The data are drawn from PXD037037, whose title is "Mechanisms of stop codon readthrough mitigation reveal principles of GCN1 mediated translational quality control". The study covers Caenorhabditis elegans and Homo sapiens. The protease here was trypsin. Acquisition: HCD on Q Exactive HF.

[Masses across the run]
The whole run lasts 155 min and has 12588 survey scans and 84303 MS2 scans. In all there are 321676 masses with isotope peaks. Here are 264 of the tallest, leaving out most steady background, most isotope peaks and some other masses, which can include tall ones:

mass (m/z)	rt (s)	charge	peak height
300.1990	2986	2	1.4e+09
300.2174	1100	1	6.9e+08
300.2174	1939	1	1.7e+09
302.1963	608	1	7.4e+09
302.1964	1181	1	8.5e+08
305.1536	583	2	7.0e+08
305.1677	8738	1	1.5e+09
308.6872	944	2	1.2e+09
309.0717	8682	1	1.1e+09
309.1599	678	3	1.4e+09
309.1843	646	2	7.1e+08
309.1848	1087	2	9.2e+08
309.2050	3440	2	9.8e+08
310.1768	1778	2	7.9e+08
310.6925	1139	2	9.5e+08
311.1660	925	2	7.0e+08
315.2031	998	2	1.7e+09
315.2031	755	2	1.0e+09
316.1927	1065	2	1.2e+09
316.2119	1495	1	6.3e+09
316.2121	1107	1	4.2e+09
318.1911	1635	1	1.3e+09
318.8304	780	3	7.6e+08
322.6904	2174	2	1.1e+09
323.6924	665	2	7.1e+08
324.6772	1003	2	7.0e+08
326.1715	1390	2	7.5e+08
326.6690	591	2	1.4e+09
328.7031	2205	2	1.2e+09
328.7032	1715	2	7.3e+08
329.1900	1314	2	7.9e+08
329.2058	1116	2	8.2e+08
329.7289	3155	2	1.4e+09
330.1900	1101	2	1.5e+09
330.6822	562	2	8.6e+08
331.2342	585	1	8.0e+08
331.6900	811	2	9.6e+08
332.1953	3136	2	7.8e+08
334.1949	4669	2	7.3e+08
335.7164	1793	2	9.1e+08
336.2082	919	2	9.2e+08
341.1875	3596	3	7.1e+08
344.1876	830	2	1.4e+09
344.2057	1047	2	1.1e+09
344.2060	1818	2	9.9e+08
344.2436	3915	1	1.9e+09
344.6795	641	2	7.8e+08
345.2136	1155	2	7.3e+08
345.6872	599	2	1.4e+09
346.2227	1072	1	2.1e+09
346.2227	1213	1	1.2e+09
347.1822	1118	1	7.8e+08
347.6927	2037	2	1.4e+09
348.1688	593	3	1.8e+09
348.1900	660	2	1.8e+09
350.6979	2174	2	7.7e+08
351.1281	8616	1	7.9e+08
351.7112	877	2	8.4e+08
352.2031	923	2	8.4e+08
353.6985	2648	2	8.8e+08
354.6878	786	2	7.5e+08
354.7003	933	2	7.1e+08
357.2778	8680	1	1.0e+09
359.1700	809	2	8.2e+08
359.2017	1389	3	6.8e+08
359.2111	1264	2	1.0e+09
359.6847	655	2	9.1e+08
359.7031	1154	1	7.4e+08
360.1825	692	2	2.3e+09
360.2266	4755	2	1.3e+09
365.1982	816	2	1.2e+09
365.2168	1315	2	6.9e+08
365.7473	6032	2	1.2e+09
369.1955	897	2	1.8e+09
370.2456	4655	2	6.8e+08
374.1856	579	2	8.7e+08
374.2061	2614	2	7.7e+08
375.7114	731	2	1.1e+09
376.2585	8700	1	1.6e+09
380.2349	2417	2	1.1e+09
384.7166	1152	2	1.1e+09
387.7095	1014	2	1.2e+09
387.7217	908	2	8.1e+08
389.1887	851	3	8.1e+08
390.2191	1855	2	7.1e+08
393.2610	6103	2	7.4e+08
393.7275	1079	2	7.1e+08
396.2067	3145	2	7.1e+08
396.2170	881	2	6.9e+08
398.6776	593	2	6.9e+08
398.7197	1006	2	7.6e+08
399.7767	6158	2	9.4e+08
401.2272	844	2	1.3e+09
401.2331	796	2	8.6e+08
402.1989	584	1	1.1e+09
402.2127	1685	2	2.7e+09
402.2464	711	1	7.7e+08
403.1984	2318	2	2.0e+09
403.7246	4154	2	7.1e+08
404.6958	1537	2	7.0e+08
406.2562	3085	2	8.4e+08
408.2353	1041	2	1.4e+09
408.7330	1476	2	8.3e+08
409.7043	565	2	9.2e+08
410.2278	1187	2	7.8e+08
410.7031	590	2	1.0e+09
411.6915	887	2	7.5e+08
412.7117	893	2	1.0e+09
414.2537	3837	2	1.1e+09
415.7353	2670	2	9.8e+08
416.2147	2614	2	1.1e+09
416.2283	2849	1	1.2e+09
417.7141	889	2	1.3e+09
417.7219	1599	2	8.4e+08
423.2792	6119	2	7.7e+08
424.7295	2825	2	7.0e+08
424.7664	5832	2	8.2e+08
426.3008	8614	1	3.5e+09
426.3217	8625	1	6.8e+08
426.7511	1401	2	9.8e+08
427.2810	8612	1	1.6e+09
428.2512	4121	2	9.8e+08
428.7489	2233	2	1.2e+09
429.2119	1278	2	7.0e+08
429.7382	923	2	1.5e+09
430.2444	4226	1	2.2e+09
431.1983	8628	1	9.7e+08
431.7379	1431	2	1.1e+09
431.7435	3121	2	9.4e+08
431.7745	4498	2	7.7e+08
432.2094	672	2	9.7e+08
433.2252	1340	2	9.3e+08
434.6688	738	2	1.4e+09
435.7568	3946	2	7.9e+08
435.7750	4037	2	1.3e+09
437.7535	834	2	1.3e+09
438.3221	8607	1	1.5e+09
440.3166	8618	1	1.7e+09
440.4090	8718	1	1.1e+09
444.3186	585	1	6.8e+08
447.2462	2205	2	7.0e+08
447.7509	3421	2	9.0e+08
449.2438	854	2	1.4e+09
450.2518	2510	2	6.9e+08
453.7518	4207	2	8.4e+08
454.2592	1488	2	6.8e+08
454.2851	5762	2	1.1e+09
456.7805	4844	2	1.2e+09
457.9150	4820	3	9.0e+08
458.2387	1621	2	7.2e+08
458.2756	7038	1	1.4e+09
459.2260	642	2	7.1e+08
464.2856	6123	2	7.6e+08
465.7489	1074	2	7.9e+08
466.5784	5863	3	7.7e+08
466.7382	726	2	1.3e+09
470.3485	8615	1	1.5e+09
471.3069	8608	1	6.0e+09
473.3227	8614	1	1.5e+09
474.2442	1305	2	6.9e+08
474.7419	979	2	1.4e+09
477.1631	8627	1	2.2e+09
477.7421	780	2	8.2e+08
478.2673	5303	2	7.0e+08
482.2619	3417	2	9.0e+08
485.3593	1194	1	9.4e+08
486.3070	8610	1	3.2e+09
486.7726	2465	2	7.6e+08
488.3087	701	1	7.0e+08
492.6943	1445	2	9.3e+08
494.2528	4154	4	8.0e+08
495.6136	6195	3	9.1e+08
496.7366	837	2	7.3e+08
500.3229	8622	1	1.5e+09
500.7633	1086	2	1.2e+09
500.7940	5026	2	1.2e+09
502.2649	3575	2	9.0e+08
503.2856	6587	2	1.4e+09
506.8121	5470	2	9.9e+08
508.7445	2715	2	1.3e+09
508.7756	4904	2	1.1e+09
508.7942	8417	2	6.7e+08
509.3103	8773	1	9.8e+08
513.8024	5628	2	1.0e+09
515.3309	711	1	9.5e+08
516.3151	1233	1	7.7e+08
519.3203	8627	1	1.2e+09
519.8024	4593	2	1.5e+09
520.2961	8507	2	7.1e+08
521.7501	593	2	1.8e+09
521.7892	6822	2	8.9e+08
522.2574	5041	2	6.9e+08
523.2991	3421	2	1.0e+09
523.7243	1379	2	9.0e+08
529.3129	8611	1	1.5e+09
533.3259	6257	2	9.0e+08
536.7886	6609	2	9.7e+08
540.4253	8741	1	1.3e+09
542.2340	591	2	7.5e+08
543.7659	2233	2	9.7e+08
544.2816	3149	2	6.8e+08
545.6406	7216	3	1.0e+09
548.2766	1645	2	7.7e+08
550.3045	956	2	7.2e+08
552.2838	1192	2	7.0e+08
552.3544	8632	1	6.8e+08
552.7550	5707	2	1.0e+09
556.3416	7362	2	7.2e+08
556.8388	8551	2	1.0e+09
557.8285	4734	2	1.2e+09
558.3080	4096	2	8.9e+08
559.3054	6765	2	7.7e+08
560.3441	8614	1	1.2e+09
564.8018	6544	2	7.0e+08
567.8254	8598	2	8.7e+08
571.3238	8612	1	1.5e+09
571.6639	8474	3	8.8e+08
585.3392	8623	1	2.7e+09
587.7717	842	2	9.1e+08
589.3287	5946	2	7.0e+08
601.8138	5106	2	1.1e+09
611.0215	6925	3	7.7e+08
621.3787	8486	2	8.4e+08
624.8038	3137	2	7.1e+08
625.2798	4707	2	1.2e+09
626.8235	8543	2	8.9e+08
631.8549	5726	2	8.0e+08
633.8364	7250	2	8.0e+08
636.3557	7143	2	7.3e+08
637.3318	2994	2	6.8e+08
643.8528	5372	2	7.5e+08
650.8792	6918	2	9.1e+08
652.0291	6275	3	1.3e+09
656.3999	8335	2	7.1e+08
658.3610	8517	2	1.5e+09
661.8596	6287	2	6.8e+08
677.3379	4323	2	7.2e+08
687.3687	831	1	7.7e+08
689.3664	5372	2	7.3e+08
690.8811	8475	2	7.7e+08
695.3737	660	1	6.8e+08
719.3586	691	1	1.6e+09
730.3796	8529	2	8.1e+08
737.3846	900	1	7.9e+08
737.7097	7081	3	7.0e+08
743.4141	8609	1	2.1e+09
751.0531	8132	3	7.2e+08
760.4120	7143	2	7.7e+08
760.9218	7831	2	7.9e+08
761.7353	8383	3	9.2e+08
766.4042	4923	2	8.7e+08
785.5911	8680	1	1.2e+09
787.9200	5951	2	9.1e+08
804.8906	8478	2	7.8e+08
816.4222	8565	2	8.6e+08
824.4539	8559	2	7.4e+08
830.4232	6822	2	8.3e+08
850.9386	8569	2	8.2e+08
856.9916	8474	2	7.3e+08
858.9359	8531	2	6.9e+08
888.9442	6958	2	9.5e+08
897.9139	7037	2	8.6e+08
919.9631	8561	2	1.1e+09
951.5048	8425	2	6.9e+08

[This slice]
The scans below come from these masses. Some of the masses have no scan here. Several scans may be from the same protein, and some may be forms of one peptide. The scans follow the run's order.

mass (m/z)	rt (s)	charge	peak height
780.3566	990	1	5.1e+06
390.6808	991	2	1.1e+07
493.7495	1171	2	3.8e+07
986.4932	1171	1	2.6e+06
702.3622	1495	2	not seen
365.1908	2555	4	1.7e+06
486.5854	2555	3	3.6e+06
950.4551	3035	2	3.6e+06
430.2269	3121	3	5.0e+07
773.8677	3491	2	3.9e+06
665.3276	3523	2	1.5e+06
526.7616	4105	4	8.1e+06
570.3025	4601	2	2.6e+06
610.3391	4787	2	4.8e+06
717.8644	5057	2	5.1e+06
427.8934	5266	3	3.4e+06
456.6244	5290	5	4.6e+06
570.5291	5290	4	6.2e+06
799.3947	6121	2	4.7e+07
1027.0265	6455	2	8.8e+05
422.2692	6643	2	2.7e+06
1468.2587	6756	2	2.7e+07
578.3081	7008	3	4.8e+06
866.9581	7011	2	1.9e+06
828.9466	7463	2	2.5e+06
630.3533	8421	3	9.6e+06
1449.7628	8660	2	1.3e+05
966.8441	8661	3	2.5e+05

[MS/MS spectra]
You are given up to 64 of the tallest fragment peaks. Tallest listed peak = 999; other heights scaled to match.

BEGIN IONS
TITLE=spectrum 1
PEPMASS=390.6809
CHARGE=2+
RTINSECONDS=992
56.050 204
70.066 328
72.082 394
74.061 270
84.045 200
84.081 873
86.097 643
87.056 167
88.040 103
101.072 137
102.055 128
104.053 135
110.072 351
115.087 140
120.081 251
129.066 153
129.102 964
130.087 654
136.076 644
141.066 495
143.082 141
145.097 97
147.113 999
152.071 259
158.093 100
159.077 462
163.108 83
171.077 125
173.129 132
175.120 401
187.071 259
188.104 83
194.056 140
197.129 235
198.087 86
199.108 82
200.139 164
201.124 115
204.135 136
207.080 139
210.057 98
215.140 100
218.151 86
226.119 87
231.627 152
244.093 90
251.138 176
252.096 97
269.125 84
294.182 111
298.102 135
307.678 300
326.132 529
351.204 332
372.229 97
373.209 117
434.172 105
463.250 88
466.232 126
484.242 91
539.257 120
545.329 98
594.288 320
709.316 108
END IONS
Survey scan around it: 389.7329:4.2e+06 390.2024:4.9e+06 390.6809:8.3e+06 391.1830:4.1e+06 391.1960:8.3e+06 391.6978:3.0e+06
Fragment assignments:
* 147.113 = y(1)
* 294.182 = y(2)
* 351.204 = y(3)
* 466.232 = y(4)
* 594.288 = y(6)
* 709.316 = y(7)
* 187.071 = b(2)
* 244.093 = b(3)
* 129.102 = y(1)-H2O
* 130.087 = y(1)-NH3
* 159.077 = a(2)
* 84.081 = imm. K-NH3
* 88.040 = imm. D
* 120.081 = imm. F
Proposed peptide: ADGADGFK - 99%
Protein: Arrestin C-terminal-like domain-containing protein (arrd-14, O17983)

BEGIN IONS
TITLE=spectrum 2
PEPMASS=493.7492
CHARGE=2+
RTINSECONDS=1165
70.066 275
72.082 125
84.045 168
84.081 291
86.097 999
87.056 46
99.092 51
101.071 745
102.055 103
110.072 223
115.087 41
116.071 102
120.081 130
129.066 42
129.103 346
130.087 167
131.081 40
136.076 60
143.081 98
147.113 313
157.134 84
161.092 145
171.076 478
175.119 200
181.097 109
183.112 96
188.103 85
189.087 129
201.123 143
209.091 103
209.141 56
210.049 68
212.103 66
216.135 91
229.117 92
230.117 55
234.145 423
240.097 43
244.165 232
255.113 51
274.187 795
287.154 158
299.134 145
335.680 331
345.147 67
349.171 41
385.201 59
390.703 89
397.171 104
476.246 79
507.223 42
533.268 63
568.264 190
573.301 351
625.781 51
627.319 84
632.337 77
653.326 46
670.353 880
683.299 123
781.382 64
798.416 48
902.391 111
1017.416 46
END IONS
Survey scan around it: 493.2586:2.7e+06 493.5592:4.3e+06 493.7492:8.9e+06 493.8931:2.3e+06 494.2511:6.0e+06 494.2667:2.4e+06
Fragment assignments:
* 175.119 = y(1)
* 274.187 = y(2)
* 476.246 = y(4)
* 573.301 = y(5)
* 287.154 = y(5)^2
* 670.353 = y(6)
* 335.680 = y(6)^2
* 798.416 = y(7)
* 189.087 = b(2)
* 230.117 = y(4)-NH3^2
* 653.326 = y(6)-NH3
* 781.382 = y(7)-NH3
* 390.703 = y(7)-H2O^2
* 171.076 = b(2)-H2O
* 299.134 = b(3)-H2O
* 397.171 = b(4)-NH3
* 161.092 = a(2)
* 70.066 = imm. P
* 72.082 = imm. V
* 84.045 = imm. Q-NH3
* 101.071 = imm. Q
Proposed peptide: STQPPSDVR - 99%
Protein: a variant or close relative of DUF1080 domain-containing protein (pqn-52, G4SL51)

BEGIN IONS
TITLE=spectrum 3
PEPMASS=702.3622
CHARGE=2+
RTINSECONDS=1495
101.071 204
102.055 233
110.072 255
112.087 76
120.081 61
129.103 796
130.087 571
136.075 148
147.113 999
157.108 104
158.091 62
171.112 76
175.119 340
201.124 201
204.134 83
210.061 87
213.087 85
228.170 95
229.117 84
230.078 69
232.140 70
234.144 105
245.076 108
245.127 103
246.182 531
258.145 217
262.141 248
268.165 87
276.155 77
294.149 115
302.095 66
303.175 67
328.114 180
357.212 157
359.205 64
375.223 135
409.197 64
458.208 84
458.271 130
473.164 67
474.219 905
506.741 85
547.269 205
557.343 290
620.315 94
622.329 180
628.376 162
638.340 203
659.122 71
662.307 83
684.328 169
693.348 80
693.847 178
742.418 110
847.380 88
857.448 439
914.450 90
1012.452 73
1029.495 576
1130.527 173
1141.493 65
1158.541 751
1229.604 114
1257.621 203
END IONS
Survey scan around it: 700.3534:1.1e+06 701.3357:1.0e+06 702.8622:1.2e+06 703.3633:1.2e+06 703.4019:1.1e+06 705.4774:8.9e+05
Fragment assignments:
* 147.113 = y(1)
* 246.182 = y(2)
* 375.223 = y(3)
* 547.269 = y(5)
* 662.307 = y(6)
* 847.380 = y(8)
* 359.205 = b(3)
* 458.271 = b(4)
* 557.343 = b(5)
* 628.376 = b(6)
* 742.418 = b(7)
* 857.448 = b(8)
* 1029.495 = b(10)
* 1158.541 = b(11)
* 1257.621 = b(12)
* 129.103 = y(1)-H2O
* 130.087 = y(1)-NH3
* 228.170 = y(2)-H2O
* 357.212 = y(3)-H2O
* 1229.604 = y(12)-H2O
* 1012.452 = b(10)-NH3
* 506.741 = b(10)-NH3^2
* 1141.493 = b(11)-NH3
* 693.348 = prec-H2O^2
* 693.847 = prec-NH3^2
* 171.112 = internal VA
* 201.124 = internal TV
* 229.117 = internal EV
* 230.078 = internal NN[Deamidated]
* 245.076 = internal DE
* 102.055 = imm. E
* 112.087 = imm. R-NH3
Proposed peptide: RTTVVANN[Deamidated]GDEVK - 99%
Protein: Uterine Lumin Expressed/locailized (ule-5, Q9XWT3)

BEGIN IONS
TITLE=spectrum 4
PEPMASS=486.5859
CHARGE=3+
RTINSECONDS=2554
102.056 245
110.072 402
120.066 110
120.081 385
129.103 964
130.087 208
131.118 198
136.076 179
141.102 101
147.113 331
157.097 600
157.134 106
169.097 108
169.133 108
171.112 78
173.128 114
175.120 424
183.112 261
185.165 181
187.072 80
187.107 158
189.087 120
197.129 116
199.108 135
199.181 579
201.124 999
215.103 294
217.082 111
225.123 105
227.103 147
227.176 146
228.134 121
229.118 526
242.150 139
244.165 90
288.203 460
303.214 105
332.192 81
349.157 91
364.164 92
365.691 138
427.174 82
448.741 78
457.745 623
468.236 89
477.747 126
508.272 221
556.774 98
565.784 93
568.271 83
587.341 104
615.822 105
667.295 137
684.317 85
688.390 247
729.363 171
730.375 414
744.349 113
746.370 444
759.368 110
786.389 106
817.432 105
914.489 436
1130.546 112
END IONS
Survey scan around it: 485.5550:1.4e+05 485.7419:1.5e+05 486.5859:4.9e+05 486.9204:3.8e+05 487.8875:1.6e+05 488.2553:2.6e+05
Fragment assignments:
* 147.113 = y(1)
* 303.214 = y(2)
* 587.341 = y(4)
* 688.390 = y(5)
* 817.432 = y(6)
* 914.489 = y(7)
* 457.745 = y(7)^2
* 508.272 = y(8)^2
* 565.784 = y(9)^2
* 229.118 = b(2)
* 129.103 = y(1)-H2O
* 130.087 = y(1)-NH3
* 448.741 = y(7)-H2O^2
* 556.774 = y(9)-H2O^2
* 201.124 = a(2)
* 102.056 = imm. E
* 110.072 = imm. H
* 120.081 = imm. F
Proposed peptide: VEVDTPETFHRK - 99%
Protein: DUF1080 domain-containing protein (pqn-52, G4SL51)

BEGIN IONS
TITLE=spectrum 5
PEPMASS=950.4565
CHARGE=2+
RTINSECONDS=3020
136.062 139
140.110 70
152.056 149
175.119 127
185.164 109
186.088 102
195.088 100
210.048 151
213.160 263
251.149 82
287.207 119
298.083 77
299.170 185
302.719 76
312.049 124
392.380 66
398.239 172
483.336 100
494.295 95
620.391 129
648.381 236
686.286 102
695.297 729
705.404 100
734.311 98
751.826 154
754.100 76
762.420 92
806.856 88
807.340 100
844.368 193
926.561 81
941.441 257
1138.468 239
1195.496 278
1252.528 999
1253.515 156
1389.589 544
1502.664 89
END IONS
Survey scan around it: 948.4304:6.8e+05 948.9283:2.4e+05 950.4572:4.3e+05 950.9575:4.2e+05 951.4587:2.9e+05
Fragment assignments:
* 175.119 = y(1)
* 1138.468 = y(11)
* 1195.496 = y(12)
* 1252.528 = y(13)
* 1389.589 = y(14)
* 695.297 = y(14)^2
* 1502.664 = y(15)
* 751.826 = y(15)^2
* 844.368 = y(17)^2
* 213.160 = b(2)
* 398.239 = b(4)
* 648.381 = b(6)
* 705.404 = b(7)
* 762.420 = b(8)
* 686.286 = y(14)-H2O^2
* 806.856 = y(16)-H2O^2
* 807.340 = y(16)-NH3^2
* 494.295 = b(5)-NH3
* 185.164 = a(2)
* 620.391 = a(6)
* 941.441 = prec-H2O^2
* 186.088 = internal GQ
* 195.088 = internal HG
* 251.149 = internal LH
* 299.170 = internal LGQ
Proposed peptide: VLGQLHGGPSSC[Carbamidomethyl]SATGTN[Deamidated]R - 80% / none of these - 20%
Protein: Protease 1 (P15636, Achromobacter lyticus), a common contaminant, if the peptide is right

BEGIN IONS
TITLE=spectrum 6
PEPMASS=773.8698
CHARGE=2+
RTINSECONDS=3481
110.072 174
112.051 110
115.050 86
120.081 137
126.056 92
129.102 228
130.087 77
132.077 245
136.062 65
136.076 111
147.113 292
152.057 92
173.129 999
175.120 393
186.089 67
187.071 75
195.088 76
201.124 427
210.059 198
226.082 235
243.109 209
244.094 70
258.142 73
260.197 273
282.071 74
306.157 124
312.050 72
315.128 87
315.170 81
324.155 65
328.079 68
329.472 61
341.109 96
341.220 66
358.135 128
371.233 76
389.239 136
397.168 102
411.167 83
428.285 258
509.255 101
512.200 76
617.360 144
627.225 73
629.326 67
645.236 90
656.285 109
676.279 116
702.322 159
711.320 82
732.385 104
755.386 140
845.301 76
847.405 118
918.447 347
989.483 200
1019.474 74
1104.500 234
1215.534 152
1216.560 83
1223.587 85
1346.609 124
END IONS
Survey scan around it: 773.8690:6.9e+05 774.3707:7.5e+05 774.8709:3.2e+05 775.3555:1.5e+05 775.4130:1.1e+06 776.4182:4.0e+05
Fragment assignments:
* 147.113 = y(1)
* 260.197 = y(2)
* 389.239 = y(3)
* 617.360 = y(5)
* 732.385 = y(6)
* 847.405 = y(7)
* 918.447 = y(8)
* 989.483 = y(9)
* 1104.500 = y(10)
* 1346.609 = y(12)
* 201.124 = b(2)
* 315.170 = b(3)
* 129.102 = y(1)-H2O
* 130.087 = y(1)-NH3
* 371.233 = y(3)-H2O
* 1215.534 = y(11)-NH3
* 173.129 = a(2)
* 187.071 = internal DA
* 243.109 = internal NQ
* 244.094 = internal QD
* 315.128 = internal QDA
* 358.135 = internal NQD
Proposed peptide: TVNQDAADDEVEIK - 99%
Protein: C2 domain-containing protein (esyt-2, A0A679L8R0)

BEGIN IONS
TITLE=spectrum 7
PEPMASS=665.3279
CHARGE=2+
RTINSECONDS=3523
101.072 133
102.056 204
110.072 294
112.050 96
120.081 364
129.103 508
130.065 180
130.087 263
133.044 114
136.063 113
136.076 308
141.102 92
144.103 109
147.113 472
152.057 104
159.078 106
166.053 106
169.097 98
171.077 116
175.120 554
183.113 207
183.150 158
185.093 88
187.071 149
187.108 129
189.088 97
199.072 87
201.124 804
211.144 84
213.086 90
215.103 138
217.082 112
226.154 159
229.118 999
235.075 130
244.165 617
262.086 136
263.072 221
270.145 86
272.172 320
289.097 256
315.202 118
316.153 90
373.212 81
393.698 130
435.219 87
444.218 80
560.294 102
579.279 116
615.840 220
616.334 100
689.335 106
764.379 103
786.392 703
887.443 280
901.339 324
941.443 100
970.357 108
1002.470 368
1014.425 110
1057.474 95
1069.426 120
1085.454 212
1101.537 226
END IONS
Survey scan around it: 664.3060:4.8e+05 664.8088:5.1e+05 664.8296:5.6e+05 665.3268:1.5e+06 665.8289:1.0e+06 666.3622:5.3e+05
Against scan 4, the neutral mass is about 128.09 Da lighter. The peaks in common include scan 4's b(2). Shifted by that mass, divided by the ion's charge: that scan's y(2) to 175.120 (y(1) here), y(5) to 560.294 (y(4) here), y(6) to 689.335 (y(5) here), y(7) to 786.392 (y(6) here), y(7)^2 to 393.698 (y(6)^2 here).
Fragment assignments:
* 175.120 = y(1)
* 560.294 = y(4)
* 689.335 = y(5)
* 786.392 = y(6)
* 393.698 = y(6)^2
* 887.443 = y(7)
* 444.218 = y(7)^2
* 1002.470 = y(8)
* 1101.537 = y(9)
* 229.118 = b(2)
* 435.219 = y(7)-H2O^2
* 201.124 = a(2)
* 316.153 = internal VDT
* 102.056 = imm. E
* 110.072 = imm. H
* 120.081 = imm. F
Proposed peptide: VEVDTPETFHR - 99%
Protein: DUF1080 domain-containing protein (pqn-52, G4SL51)

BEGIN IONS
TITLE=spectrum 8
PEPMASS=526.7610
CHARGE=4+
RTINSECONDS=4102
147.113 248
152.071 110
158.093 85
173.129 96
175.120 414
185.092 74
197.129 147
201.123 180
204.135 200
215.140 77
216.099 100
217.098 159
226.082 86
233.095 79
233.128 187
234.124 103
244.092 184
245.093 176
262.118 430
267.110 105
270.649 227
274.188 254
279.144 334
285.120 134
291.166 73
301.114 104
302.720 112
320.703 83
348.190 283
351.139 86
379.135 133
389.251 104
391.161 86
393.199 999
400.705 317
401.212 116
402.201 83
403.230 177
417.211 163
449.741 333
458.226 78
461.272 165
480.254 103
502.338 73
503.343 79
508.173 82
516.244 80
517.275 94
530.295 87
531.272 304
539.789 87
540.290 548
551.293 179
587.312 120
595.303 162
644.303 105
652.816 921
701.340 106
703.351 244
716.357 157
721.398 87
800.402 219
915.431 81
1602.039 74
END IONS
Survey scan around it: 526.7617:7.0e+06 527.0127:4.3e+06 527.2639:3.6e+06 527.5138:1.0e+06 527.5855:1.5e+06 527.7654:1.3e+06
Fragment assignments:
* 175.120 = y(1)
* 274.188 = y(2)
* 403.230 = y(3)
* 540.290 = y(4)
* 270.649 = y(4)^2
* 703.351 = y(5)
* 800.402 = y(6)
* 400.705 = y(6)^2
* 915.431 = y(7)
* 279.144 = b(4)^2
* 393.199 = b(6)^2
* 449.741 = b(7)^2
* 531.272 = b(8)^2
* 595.303 = b(9)^2
* 652.816 = b(10)^2
* 701.340 = b(11)^2
* 158.093 = y(1)-NH3
* 644.303 = b(10)-NH3^2
* 216.099 = internal QD-CO
* 244.092 = internal QD
* 267.110 = internal HE
Proposed peptide: RREDLDIYQDPYHEVR - 99%
Protein: DUF1080 domain-containing protein (pqn-52, G4SL51)

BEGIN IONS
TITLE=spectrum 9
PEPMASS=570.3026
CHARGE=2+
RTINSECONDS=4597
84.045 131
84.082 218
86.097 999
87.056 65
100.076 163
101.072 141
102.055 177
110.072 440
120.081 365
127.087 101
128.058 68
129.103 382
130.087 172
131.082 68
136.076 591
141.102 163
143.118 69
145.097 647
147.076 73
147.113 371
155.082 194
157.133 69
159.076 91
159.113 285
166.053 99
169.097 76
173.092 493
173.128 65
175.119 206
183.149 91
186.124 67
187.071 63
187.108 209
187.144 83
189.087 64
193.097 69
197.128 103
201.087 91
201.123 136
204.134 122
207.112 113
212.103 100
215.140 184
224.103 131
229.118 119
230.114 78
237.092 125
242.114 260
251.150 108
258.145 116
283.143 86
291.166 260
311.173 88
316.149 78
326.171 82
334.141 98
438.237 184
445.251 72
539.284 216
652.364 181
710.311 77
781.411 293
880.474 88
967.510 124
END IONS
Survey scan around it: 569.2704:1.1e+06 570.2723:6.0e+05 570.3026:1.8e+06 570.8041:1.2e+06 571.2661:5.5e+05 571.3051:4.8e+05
Fragment assignments:
* 147.113 = y(1)
* 204.134 = y(2)
* 291.166 = y(3)
* 438.237 = y(4)
* 539.284 = y(5)
* 652.364 = y(6)
* 781.411 = y(7)
* 880.474 = y(8)
* 967.510 = y(9)
* 173.092 = b(2)
* 129.103 = y(1)-H2O
* 130.087 = y(1)-NH3
* 186.124 = y(2)-H2O
* 187.108 = y(2)-NH3
* 155.082 = b(2)-H2O
* 242.114 = b(3)-H2O
* 145.097 = a(2)
* 187.144 = internal IT-CO
* 189.087 = internal TS
* 197.128 = internal IT-H2O
* 201.123 = internal VE-CO
* 215.140 = internal IT
* 229.118 = internal VE
* 316.149 = internal SVE
* 84.045 = imm. E-H2O
* 84.082 = imm. K-NH3
* 86.097 = imm. L/I
* 102.055 = imm. E
* 120.081 = imm. F
Proposed peptide: ATSVEITFSGK - 99%
Protein: Arrestin C-terminal-like domain-containing protein (arrd-14, O17983)

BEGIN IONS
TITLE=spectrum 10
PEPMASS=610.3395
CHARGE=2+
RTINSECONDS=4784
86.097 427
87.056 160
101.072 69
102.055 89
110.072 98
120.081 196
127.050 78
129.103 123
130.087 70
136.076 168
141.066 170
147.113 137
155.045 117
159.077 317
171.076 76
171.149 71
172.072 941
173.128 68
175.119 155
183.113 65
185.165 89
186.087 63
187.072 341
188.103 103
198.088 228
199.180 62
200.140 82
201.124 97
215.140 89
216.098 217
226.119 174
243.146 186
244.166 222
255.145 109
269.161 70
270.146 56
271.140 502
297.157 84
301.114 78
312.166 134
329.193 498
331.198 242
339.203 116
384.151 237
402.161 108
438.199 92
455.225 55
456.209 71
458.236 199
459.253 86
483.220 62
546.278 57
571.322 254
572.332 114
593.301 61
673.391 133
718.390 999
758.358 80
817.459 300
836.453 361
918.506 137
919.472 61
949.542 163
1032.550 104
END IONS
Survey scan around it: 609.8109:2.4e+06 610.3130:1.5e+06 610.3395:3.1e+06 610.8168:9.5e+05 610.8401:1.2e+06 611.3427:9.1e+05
Fragment assignments:
* 147.113 = y(1)
* 244.166 = y(2)
* 331.198 = y(3)
* 459.253 = y(4)
* 673.391 = y(6)
* 836.453 = y(7)
* 949.542 = y(8)
* 172.072 = b(2)
* 271.140 = b(3)
* 129.103 = y(1)-H2O
* 130.087 = y(1)-NH3
* 155.045 = b(2)-NH3
* 243.146 = a(3)
* 86.097 = imm. L/I
* 87.056 = imm. N
* 101.072 = imm. Q
* 136.076 = imm. Y
Proposed peptide: GNVIYTLQSPK - 99%
Protein: Arrestin C-terminal-like domain-containing protein (arrd-14, O17983)

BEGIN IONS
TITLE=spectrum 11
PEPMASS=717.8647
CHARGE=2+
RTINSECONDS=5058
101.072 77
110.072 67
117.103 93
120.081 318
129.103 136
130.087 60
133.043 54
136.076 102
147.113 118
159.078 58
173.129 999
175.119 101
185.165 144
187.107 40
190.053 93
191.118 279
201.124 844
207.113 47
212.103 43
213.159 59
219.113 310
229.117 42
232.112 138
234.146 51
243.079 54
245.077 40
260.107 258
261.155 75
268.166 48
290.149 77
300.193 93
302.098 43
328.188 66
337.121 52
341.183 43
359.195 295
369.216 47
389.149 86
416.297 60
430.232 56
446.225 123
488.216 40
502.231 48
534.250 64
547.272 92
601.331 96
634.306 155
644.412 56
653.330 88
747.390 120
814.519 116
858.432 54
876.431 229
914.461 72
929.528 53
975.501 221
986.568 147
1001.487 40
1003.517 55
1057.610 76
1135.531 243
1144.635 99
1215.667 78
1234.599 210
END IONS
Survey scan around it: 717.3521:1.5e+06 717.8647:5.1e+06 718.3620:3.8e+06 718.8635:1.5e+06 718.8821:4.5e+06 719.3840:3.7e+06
Fragment assignments:
* 147.113 = y(1)
* 359.195 = y(3)
* 446.225 = y(4)
* 547.272 = y(5)
* 634.306 = y(6)
* 747.390 = y(7)
* 876.431 = y(8)
* 975.501 = y(9)
* 1135.531 = y(10)
* 1234.599 = y(11)
* 201.124 = b(2)
* 300.193 = b(3)
* 129.103 = y(1)-H2O
* 130.087 = y(1)-NH3
* 341.183 = y(3)-H2O
* 173.129 = a(2)
* 229.117 = internal VE
* 232.112 = internal VC[Carbamidomethyl]-CO
* 260.107 = internal VC[Carbamidomethyl]
* 389.149 = internal C[Carbamidomethyl]VE
* 488.216 = internal VC[Carbamidomethyl]VE
* 502.231 = internal C[Carbamidomethyl]VEL
* 133.043 = imm. C(cam)
Proposed peptide: TVVC[Carbamidomethyl]VELSTSPDK - 99%
Protein: Uterine Lumin Expressed/locailized (ule-5, Q9XWT3)
Looks chimeric with: AFASAGDGLVELRK (2+, m/z 717.39): b(2) 219.113, b(3) 290.149, y(3) 416.297, y(5) 644.412, y(7) 814.519, y(9) 986.568, y(11) 1144.635, y(12) 1215.667

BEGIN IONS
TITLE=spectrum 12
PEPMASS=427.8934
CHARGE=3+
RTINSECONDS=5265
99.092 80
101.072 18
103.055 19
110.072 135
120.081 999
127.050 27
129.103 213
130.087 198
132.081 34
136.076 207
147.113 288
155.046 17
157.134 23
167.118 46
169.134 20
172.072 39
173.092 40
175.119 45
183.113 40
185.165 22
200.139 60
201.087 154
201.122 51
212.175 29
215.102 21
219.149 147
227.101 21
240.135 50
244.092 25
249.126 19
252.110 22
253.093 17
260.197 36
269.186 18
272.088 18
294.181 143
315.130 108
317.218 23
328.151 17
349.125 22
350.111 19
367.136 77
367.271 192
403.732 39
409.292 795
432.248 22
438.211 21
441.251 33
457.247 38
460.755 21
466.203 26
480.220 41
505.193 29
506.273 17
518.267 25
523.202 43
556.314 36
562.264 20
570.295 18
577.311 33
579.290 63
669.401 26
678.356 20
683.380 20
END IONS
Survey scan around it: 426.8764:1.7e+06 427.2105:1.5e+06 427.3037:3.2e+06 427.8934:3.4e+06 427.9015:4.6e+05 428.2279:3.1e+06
Fragment assignments:
* 147.113 = y(1)
* 294.181 = y(2)
* 457.247 = y(3)
* 556.314 = y(4)
* 669.401 = y(5)
* 403.732 = y(6)^2
* 460.755 = y(7)^2
* 518.267 = y(8)^2
* 129.103 = y(1)-H2O
* 130.087 = y(1)-NH3
* 219.149 = a(2)
* 215.102 = internal VD
* 252.110 = internal NH
* 367.136 = internal DNH
* 466.203 = internal VDNH
* 480.220 = internal DNHI
* 110.072 = imm. H
* 120.081 = imm. F
* 136.076 = imm. Y
Proposed peptide: FVDNHIVYFK - 99%
Protein: ZP domain-containing protein (cutl-2, O18213)

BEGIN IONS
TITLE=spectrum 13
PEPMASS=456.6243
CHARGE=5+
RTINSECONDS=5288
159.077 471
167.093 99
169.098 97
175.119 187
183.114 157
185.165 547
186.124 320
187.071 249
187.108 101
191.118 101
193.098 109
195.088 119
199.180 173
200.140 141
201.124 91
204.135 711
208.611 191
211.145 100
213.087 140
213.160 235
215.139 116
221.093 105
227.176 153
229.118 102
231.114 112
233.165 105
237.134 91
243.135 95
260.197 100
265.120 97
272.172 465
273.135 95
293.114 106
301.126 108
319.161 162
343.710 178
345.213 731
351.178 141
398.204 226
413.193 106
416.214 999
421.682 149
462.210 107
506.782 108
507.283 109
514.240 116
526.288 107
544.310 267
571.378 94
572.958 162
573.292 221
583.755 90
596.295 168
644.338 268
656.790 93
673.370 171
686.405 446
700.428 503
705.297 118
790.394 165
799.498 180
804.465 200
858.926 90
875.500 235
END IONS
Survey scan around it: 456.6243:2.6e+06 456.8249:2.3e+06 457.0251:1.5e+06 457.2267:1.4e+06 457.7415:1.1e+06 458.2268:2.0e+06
Fragment assignments:
* 204.135 = y(2)
* 319.161 = y(3)
* 416.214 = y(4)
* 208.611 = y(4)^2
* 544.310 = y(5)
* 804.465 = y(7)
* 875.500 = y(8)
* 506.782 = y(9)^2
* 644.338 = y(12)^2
* 790.394 = y(14)^2
* 858.926 = y(15)^2
* 572.958 = y(15)^3
* 221.093 = b(2)
* 186.124 = y(2)-H2O
* 187.108 = y(2)-NH3
* 398.204 = y(4)-H2O
* 193.098 = a(2)
* 351.178 = internal NVH
* 413.193 = internal AFGH
* 514.240 = internal NVHY
* 507.283 = y(9)^2+i
* 573.292 = y(15)^3+i
Proposed peptide: YGENVHYEAFGHAFIKPDGK - 99%
Protein: DUF1080 domain-containing protein (pqn-52, G4SL51)

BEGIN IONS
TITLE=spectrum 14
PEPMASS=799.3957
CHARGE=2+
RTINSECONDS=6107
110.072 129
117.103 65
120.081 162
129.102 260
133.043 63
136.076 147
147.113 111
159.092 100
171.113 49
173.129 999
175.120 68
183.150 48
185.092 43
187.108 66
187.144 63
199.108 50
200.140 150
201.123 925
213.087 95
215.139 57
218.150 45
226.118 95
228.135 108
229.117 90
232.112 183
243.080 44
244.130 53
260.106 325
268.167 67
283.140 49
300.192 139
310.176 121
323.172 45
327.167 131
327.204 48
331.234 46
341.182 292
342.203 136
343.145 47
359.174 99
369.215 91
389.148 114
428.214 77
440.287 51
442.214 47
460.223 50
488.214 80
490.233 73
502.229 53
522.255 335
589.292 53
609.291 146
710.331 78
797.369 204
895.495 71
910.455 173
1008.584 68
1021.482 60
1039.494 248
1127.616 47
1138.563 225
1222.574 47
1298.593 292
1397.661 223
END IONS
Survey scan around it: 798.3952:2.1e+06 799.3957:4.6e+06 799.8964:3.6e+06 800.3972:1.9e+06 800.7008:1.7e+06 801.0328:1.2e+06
Relative to scan 11, the neutral mass is about 163.06 Da heavier. Shared peaks include scan 11's b(2) and b(3). Moved by the same mass: scan 11's y(1) to 310.176 (y(2) here), y(3) to 522.255 (y(4) here), y(4) to 609.291 (y(5) here), y(5) to 710.331 (y(6) here), y(6) to 797.369 (y(7) here).
Fragment assignments:
* 310.176 = y(2)
* 522.255 = y(4)
* 609.291 = y(5)
* 710.331 = y(6)
* 797.369 = y(7)
* 910.455 = y(8)
* 1039.494 = y(9)
* 1138.563 = y(10)
* 1298.593 = y(11)
* 1397.661 = y(12)
* 201.123 = b(2)
* 300.192 = b(3)
* 460.223 = b(4)
* 1021.482 = y(9)-H2O
* 442.214 = b(4)-H2O
* 173.129 = a(2)
* 185.092 = internal SP
* 213.087 = internal PD
* 229.117 = internal VE
* 232.112 = internal VC[Carbamidomethyl]-CO
* 244.130 = internal DK
* 260.106 = internal VC[Carbamidomethyl]
* 341.182 = internal PDK
* 342.203 = internal VEL
* 359.174 = internal VVC[Carbamidomethyl]
* 389.148 = internal C[Carbamidomethyl]VE
* 428.214 = internal SPDK
* 133.043 = imm. C(cam)
* 136.076 = imm. Y
Proposed peptide: TVVC[Carbamidomethyl]VELSTSPDKY - 99%
Protein: Uterine Lumin Expressed/locailized (ule-5, Q9XWT3)

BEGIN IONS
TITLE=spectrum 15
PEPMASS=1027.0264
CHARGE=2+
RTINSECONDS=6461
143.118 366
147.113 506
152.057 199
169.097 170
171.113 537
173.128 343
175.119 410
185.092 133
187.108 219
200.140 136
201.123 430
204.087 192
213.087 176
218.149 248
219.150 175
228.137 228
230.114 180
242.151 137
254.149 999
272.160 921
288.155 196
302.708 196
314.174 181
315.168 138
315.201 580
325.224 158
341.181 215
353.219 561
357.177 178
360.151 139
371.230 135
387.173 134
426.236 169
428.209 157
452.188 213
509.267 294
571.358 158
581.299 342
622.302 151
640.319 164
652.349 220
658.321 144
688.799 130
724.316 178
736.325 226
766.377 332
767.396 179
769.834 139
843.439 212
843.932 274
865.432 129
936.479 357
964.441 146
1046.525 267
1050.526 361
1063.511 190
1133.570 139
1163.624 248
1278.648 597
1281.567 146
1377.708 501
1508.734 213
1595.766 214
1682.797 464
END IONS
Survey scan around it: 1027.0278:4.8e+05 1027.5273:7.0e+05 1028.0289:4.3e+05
Fragment assignments:
* 147.113 = y(1)
* 218.149 = y(2)
* 315.201 = y(3)
* 581.299 = y(5)
* 652.349 = y(6)
* 766.377 = y(7)
* 936.479 = y(9)
* 1050.526 = y(10)
* 1163.624 = y(11)
* 1278.648 = y(12)
* 1377.708 = y(13)
* 1508.734 = y(14)
* 1595.766 = y(15)
* 1682.797 = y(16)
* 171.113 = b(2)
* 272.160 = b(3)
* 371.230 = b(4)
* 200.140 = y(2)-H2O
* 201.123 = y(2)-NH3
* 426.236 = y(4)-H2O
* 254.149 = b(3)-H2O
* 353.219 = b(4)-H2O
* 658.321 = b(7)-H2O
* 143.118 = a(2)
* 169.097 = internal PA
* 187.108 = internal VS
* 288.155 = internal TVS
* 452.188 = internal NAHE
Proposed peptide: AVTVSSMVDLNAVNAHEPAK - 99%
Protein: Arrestin C-terminal-like domain-containing protein (arrd-14, O17983)

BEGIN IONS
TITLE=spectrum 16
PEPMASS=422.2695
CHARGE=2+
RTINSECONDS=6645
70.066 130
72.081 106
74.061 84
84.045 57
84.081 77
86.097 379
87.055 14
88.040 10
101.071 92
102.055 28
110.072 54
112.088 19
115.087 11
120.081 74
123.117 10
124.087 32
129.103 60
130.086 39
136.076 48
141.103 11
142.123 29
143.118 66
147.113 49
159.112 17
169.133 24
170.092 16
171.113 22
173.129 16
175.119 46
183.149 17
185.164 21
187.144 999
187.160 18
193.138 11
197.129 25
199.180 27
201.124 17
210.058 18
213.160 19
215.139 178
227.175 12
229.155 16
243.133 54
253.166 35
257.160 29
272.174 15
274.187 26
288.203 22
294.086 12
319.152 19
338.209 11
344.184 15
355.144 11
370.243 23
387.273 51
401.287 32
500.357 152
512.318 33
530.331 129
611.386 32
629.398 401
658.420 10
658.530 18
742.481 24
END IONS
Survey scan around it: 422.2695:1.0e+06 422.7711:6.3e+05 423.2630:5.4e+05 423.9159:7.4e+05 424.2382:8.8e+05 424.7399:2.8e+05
Fragment assignments:
* 274.187 = y(2)
* 387.273 = y(3)
* 500.357 = y(4)
* 629.398 = y(5)
* 742.481 = y(6)
* 215.139 = b(2)
* 344.184 = b(3)
* 257.160 = y(2)-NH3
* 370.243 = y(3)-NH3
* 611.386 = y(5)-H2O
* 197.129 = b(2)-H2O
* 74.061 = a(1)
* 187.144 = a(2)
* 199.180 = internal IL-CO
* 227.175 = internal IL
* 243.133 = internal LE
* 512.318 = internal EILR
* 72.081 = imm. V
* 84.045 = imm. E-H2O
* 86.097 = imm. L/I
* 102.055 = imm. E
* 112.088 = imm. R-NH3
Proposed peptide: TLEILRV - 95%
Protein: WD_REPEATS_REGION domain-containing protein (swan-1, Q93758)

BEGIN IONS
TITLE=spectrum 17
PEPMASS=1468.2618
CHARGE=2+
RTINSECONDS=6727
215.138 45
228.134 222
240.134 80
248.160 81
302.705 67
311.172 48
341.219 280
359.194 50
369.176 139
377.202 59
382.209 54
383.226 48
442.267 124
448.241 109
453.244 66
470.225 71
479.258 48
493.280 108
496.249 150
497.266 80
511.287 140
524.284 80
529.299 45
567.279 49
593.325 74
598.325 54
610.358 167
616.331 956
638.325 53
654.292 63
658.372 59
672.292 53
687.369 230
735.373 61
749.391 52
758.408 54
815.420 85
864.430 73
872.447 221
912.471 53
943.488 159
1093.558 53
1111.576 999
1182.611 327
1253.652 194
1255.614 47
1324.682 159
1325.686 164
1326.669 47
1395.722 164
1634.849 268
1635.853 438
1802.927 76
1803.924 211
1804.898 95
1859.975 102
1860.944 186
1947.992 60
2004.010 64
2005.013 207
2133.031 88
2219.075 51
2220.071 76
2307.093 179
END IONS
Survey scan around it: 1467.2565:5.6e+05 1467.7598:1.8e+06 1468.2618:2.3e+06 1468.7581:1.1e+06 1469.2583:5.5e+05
Fragment assignments: no ion series assigned
Proposed peptide: none found
Part of the spectrum fits: NLITSVSSGAGSGPAPAAAAAAPAAGGAAPAAETK (2+, m/z 1467.26): b(2) 228.134, y(2) 248.160, b(3) 341.219, y(3) 377.202, b(4) 442.267, y(4) 448.241, b(5) 529.299, y(6) 616.331, y(7) 687.369, y(8) 758.408, y(9) 815.420, y(10) 872.447, y(11) 943.488, y(13) 1111.576, y(14) 1182.611, y(15) 1253.652, y(16) 1324.682, y(17) 1395.722, y(20) 1634.849, y(25) 2004.010

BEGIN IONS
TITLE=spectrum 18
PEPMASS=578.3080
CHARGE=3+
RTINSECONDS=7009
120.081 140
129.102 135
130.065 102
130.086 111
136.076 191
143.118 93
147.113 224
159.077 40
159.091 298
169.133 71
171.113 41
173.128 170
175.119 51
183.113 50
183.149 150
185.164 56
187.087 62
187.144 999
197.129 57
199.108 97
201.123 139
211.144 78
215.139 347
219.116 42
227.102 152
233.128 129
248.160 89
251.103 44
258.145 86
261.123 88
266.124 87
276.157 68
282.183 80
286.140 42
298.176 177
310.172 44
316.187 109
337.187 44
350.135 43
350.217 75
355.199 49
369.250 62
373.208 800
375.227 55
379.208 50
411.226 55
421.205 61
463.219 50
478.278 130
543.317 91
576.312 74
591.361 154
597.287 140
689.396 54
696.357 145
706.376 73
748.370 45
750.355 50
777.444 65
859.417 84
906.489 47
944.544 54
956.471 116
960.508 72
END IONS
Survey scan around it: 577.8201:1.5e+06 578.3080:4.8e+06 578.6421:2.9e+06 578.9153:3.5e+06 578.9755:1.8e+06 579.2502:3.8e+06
Fragment assignments:
* 147.113 = y(1)
* 248.160 = y(2)
* 411.226 = y(3)
* 597.287 = y(5)
* 696.357 = y(6)
* 859.417 = y(7)
* 956.471 = y(8)
* 350.217 = b(3)
* 478.278 = b(4)
* 591.361 = b(5)
* 777.444 = b(6)
* 129.102 = y(1)-H2O
* 130.086 = y(1)-NH3
* 421.205 = y(7)-H2O^2
* 185.164 = a(2)
* 286.140 = internal VGE
* 350.135 = internal GEY
* 379.208 = internal IHQ
* 136.076 = imm. Y
* 159.091 = imm. W
Proposed peptide: VIHQLWPYVGEYTK - 99%
Protein: C2 domain-containing protein (esyt-2, A0A679L8R0)

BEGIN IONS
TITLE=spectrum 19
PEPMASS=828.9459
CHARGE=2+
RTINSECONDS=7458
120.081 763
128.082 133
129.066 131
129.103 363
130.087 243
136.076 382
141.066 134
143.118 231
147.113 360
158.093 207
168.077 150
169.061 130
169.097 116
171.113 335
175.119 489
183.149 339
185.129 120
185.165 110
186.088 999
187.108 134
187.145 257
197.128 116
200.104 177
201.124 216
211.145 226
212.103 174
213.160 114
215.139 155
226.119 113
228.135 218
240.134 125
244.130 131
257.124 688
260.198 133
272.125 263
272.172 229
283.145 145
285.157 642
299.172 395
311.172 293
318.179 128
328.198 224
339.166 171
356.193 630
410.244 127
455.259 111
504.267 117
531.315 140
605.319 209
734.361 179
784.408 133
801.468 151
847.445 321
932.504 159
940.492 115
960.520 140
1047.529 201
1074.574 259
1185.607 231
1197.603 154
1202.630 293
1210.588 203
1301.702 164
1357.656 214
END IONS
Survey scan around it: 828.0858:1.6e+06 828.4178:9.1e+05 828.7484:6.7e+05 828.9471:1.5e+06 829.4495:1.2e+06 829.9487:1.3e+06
Fragment assignments:
* 147.113 = y(1)
* 260.198 = y(2)
* 504.267 = y(4)
* 605.319 = y(5)
* 734.361 = y(6)
* 847.445 = y(7)
* 960.520 = y(8)
* 1074.574 = y(9)
* 1202.630 = y(10)
* 1301.702 = y(11)
* 171.113 = b(2)
* 285.157 = b(3)
* 356.193 = b(4)
* 455.259 = b(5)
* 129.103 = y(1)-H2O
* 130.087 = y(1)-NH3
* 1185.607 = y(10)-NH3
* 339.166 = b(4)-NH3
* 143.118 = a(2)
* 328.198 = a(4)
* 257.124 = internal ANA
* 299.172 = internal AVQ
Proposed peptide: VANAVQNILETDEIK - 99%
Protein: snRNA-activating protein complex subunit 3 (CELE_K04B12.2, O45656)

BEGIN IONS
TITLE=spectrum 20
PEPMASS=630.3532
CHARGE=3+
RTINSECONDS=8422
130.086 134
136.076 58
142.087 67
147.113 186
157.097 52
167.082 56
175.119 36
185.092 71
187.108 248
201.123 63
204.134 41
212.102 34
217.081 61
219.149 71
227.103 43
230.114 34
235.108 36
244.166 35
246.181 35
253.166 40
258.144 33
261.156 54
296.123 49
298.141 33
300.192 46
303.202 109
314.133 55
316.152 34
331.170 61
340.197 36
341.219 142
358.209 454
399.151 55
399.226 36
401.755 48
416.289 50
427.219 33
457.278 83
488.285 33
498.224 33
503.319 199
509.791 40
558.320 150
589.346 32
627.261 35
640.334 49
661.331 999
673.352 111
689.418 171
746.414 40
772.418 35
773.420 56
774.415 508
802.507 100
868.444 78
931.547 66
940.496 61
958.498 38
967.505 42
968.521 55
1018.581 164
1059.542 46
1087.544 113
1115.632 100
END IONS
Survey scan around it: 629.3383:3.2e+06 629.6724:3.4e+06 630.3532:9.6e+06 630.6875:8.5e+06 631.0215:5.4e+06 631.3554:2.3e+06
Fragment assignments:
* 147.113 = y(1)
* 246.181 = y(2)
* 303.202 = y(3)
* 416.289 = y(4)
* 503.319 = y(5)
* 689.418 = y(6)
* 802.507 = y(7)
* 401.755 = y(7)^2
* 931.547 = y(8)
* 1018.581 = y(9)
* 509.791 = y(9)^2
* 1115.632 = y(10)
* 558.320 = y(10)^2
* 661.331 = b(5)
* 331.170 = b(5)^2
* 774.415 = b(6)
* 958.498 = b(8)
* 1087.544 = b(9)
* 130.086 = y(1)-NH3
* 253.166 = b(2)-NH3
* 940.496 = b(8)-H2O
* 1059.542 = a(9)
* 157.097 = internal GV
* 167.082 = internal PS-H2O
* 185.092 = internal PS
* 201.123 = internal SI
* 217.081 = internal SE
* 258.144 = internal SIG
* 296.123 = internal PSE-H2O
* 300.192 = internal LK[Carboxymethyl]
* 314.133 = internal PSE
* 427.219 = internal LPSE
Proposed peptide: LREFDLPSELK[Carboxymethyl]SIGVK - 75% / none of these - 25%
Protein: Uterine Lumin Expressed/locailized (ule-5, Q9XWT3), if the peptide is right

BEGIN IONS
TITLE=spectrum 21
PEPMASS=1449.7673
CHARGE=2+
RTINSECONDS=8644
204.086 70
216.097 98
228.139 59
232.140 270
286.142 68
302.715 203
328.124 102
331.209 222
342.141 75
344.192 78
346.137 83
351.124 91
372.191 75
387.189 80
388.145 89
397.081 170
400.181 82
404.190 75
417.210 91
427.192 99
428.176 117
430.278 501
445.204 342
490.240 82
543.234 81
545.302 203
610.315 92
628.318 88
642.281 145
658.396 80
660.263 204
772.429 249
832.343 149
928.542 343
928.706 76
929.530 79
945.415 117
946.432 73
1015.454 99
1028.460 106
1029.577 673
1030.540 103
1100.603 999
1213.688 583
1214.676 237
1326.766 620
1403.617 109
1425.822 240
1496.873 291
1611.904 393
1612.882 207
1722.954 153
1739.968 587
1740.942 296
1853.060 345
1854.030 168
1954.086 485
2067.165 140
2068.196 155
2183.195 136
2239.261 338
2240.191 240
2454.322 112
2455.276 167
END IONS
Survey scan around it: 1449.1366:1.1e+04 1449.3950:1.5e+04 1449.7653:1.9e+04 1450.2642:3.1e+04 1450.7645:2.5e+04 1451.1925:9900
Fragment assignments:
* 232.140 = y(2)
* 331.209 = y(3)
* 430.278 = y(4)
* 545.302 = y(5)
* 658.396 = y(6)
* 772.429 = y(7)
* 1029.577 = y(10)
* 1100.603 = y(11)
* 1213.688 = y(12)
* 1326.766 = y(13)
* 1425.822 = y(14)
* 1496.873 = y(15)
* 1611.904 = y(16)
* 1739.968 = y(17)
* 1853.060 = y(18)
* 1954.086 = y(19)
* 2067.165 = y(20)
* 2239.261 = y(22)
* 2454.322 = y(24)
* 346.137 = b(4)
* 445.204 = b(5)
* 832.343 = b(9)
* 945.415 = b(10)
* 1722.954 = y(17)-NH3
* 328.124 = b(4)-H2O
* 427.192 = b(5)-H2O
* 428.176 = b(5)-NH3
* 642.281 = b(7)-H2O
* 1028.460 = b(11)-H2O
* 417.210 = a(5)
* 216.097 = internal SQ
* 387.189 = internal GDIT
* 388.145 = internal SQGD
Proposed peptide: SGSNVSQGDITIQDAVLLATGVNIDVVGR - 99%
Protein: Uterine Lumin Expressed/locailized (ule-5, Q9XWT3)

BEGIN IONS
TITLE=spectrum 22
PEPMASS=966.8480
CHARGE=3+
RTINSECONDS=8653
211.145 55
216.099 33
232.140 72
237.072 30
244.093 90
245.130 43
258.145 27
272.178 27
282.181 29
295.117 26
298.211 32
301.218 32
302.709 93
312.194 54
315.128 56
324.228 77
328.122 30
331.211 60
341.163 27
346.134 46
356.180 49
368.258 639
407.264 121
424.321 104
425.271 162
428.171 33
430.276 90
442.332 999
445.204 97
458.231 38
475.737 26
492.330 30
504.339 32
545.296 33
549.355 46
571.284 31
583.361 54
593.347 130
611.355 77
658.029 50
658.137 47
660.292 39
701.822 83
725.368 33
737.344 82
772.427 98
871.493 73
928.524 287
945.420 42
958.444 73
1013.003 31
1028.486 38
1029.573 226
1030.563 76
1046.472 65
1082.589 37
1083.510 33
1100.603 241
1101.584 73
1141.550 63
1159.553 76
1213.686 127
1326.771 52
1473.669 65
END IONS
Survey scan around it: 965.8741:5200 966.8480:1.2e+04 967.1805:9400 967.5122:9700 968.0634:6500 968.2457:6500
The same neutral mass as scan 21, in a different charge state and at about the same time. The peaks in common include scan 21's y(3), y(4), y(5), y(7), y(10), y(11), y(12) and y(13).
Fragment assignments:
* 232.140 = y(2)
* 331.211 = y(3)
* 430.276 = y(4)
* 545.296 = y(5)
* 772.427 = y(7)
* 871.493 = y(8)
* 928.524 = y(9)
* 1029.573 = y(10)
* 1100.603 = y(11)
* 1213.686 = y(12)
* 1326.771 = y(13)
* 346.134 = b(4)
* 445.204 = b(5)
* 660.292 = b(7)
* 945.420 = b(10)
* 1046.472 = b(11)
* 1159.553 = b(12)
* 1473.669 = b(15)
* 1082.589 = y(11)-H2O
* 328.122 = b(4)-H2O
* 428.171 = b(5)-NH3
* 1141.550 = b(12)-H2O
* 258.145 = internal TGV
* 298.211 = internal LLA
* 315.128 = internal QDA
Proposed peptide: SGSNVSQGDITIQDAVLLATGVNIDVVGR - 99%
Protein: Uterine Lumin Expressed/locailized (ule-5, Q9XWT3)

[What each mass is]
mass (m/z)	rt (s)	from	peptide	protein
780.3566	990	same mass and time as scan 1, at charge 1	ADGADGFK	arrd-14
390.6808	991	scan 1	ADGADGFK	arrd-14
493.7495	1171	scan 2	STQPPSDVR	a variant or close relative of pqn-52
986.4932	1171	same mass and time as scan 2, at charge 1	STQPPSDVR	a variant or close relative of pqn-52
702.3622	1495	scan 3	RTTVVANN[Deamidated]GDEVK	ule-5
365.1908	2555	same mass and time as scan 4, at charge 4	VEVDTPETFHRK	pqn-52
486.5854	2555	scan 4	VEVDTPETFHRK	pqn-52
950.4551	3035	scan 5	VLGQLHGGPSSC[Carbamidomethyl]SATGTN[Deamidated]R (uncertain)	Protease 1 (P15636) of Achromobacter lyticus, a contaminant, if the peptide is right
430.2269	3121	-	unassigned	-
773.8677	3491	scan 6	TVNQDAADDEVEIK	esyt-2
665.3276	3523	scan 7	VEVDTPETFHR	pqn-52
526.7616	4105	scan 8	RREDLDIYQDPYHEVR	pqn-52
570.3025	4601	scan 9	ATSVEITFSGK	arrd-14
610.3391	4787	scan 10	GNVIYTLQSPK	arrd-14
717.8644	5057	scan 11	TVVC[Carbamidomethyl]VELSTSPDK	ule-5
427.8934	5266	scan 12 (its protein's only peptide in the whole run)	FVDNHIVYFK	cutl-2 (rests on one peptide)
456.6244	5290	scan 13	YGENVHYEAFGHAFIKPDGK	pqn-52
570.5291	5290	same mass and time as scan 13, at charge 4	YGENVHYEAFGHAFIKPDGK	pqn-52
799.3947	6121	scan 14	TVVC[Carbamidomethyl]VELSTSPDKY	ule-5
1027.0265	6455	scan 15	AVTVSSMVDLNAVNAHEPAK	arrd-14
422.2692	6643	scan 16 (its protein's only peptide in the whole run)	TLEILRV	swan-1 (rests on one peptide)
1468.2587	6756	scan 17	unassigned	-
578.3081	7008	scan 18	VIHQLWPYVGEYTK	esyt-2
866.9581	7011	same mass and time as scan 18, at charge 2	VIHQLWPYVGEYTK	esyt-2
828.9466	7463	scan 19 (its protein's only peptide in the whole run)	VANAVQNILETDEIK	snRNA-activating protein complex subunit 3 (O45656) (rests on one peptide)
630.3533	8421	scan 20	LREFDLPSELK[Carboxymethyl]SIGVK (uncertain)	ule-5, if the peptide is right
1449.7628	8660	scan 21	SGSNVSQGDITIQDAVLLATGVNIDVVGR	ule-5
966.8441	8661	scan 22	SGSNVSQGDITIQDAVLLATGVNIDVVGR	ule-5

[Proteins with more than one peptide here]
- Scans 1, 9, 10 and 15: 4 peptides of Arrestin C-terminal-like domain-containing protein (arrd-14, O17983). These scans cover residues 37-47, 136-155, 175-185 and 235-242 of its 356 residues.
- Scans 2, 4, 7, 8 and 13: 5 peptides of DUF1080 domain-containing protein (pqn-52, G4SL51) or of its close relatives.
- Scans 3, 11, 14, 21 and 22: 4 peptides of Uterine Lumin Expressed/locailized (ule-5, Q9XWT3). These scans cover residues 120-148, 153-165 and 168-181 of its 181 residues. Scan 20 may belong here too.
- Scans 6 and 18: 2 peptides of C2 domain-containing protein (esyt-2, A0A679L8R0). These scans cover residues 93-106 and 615-628 of its 808 residues.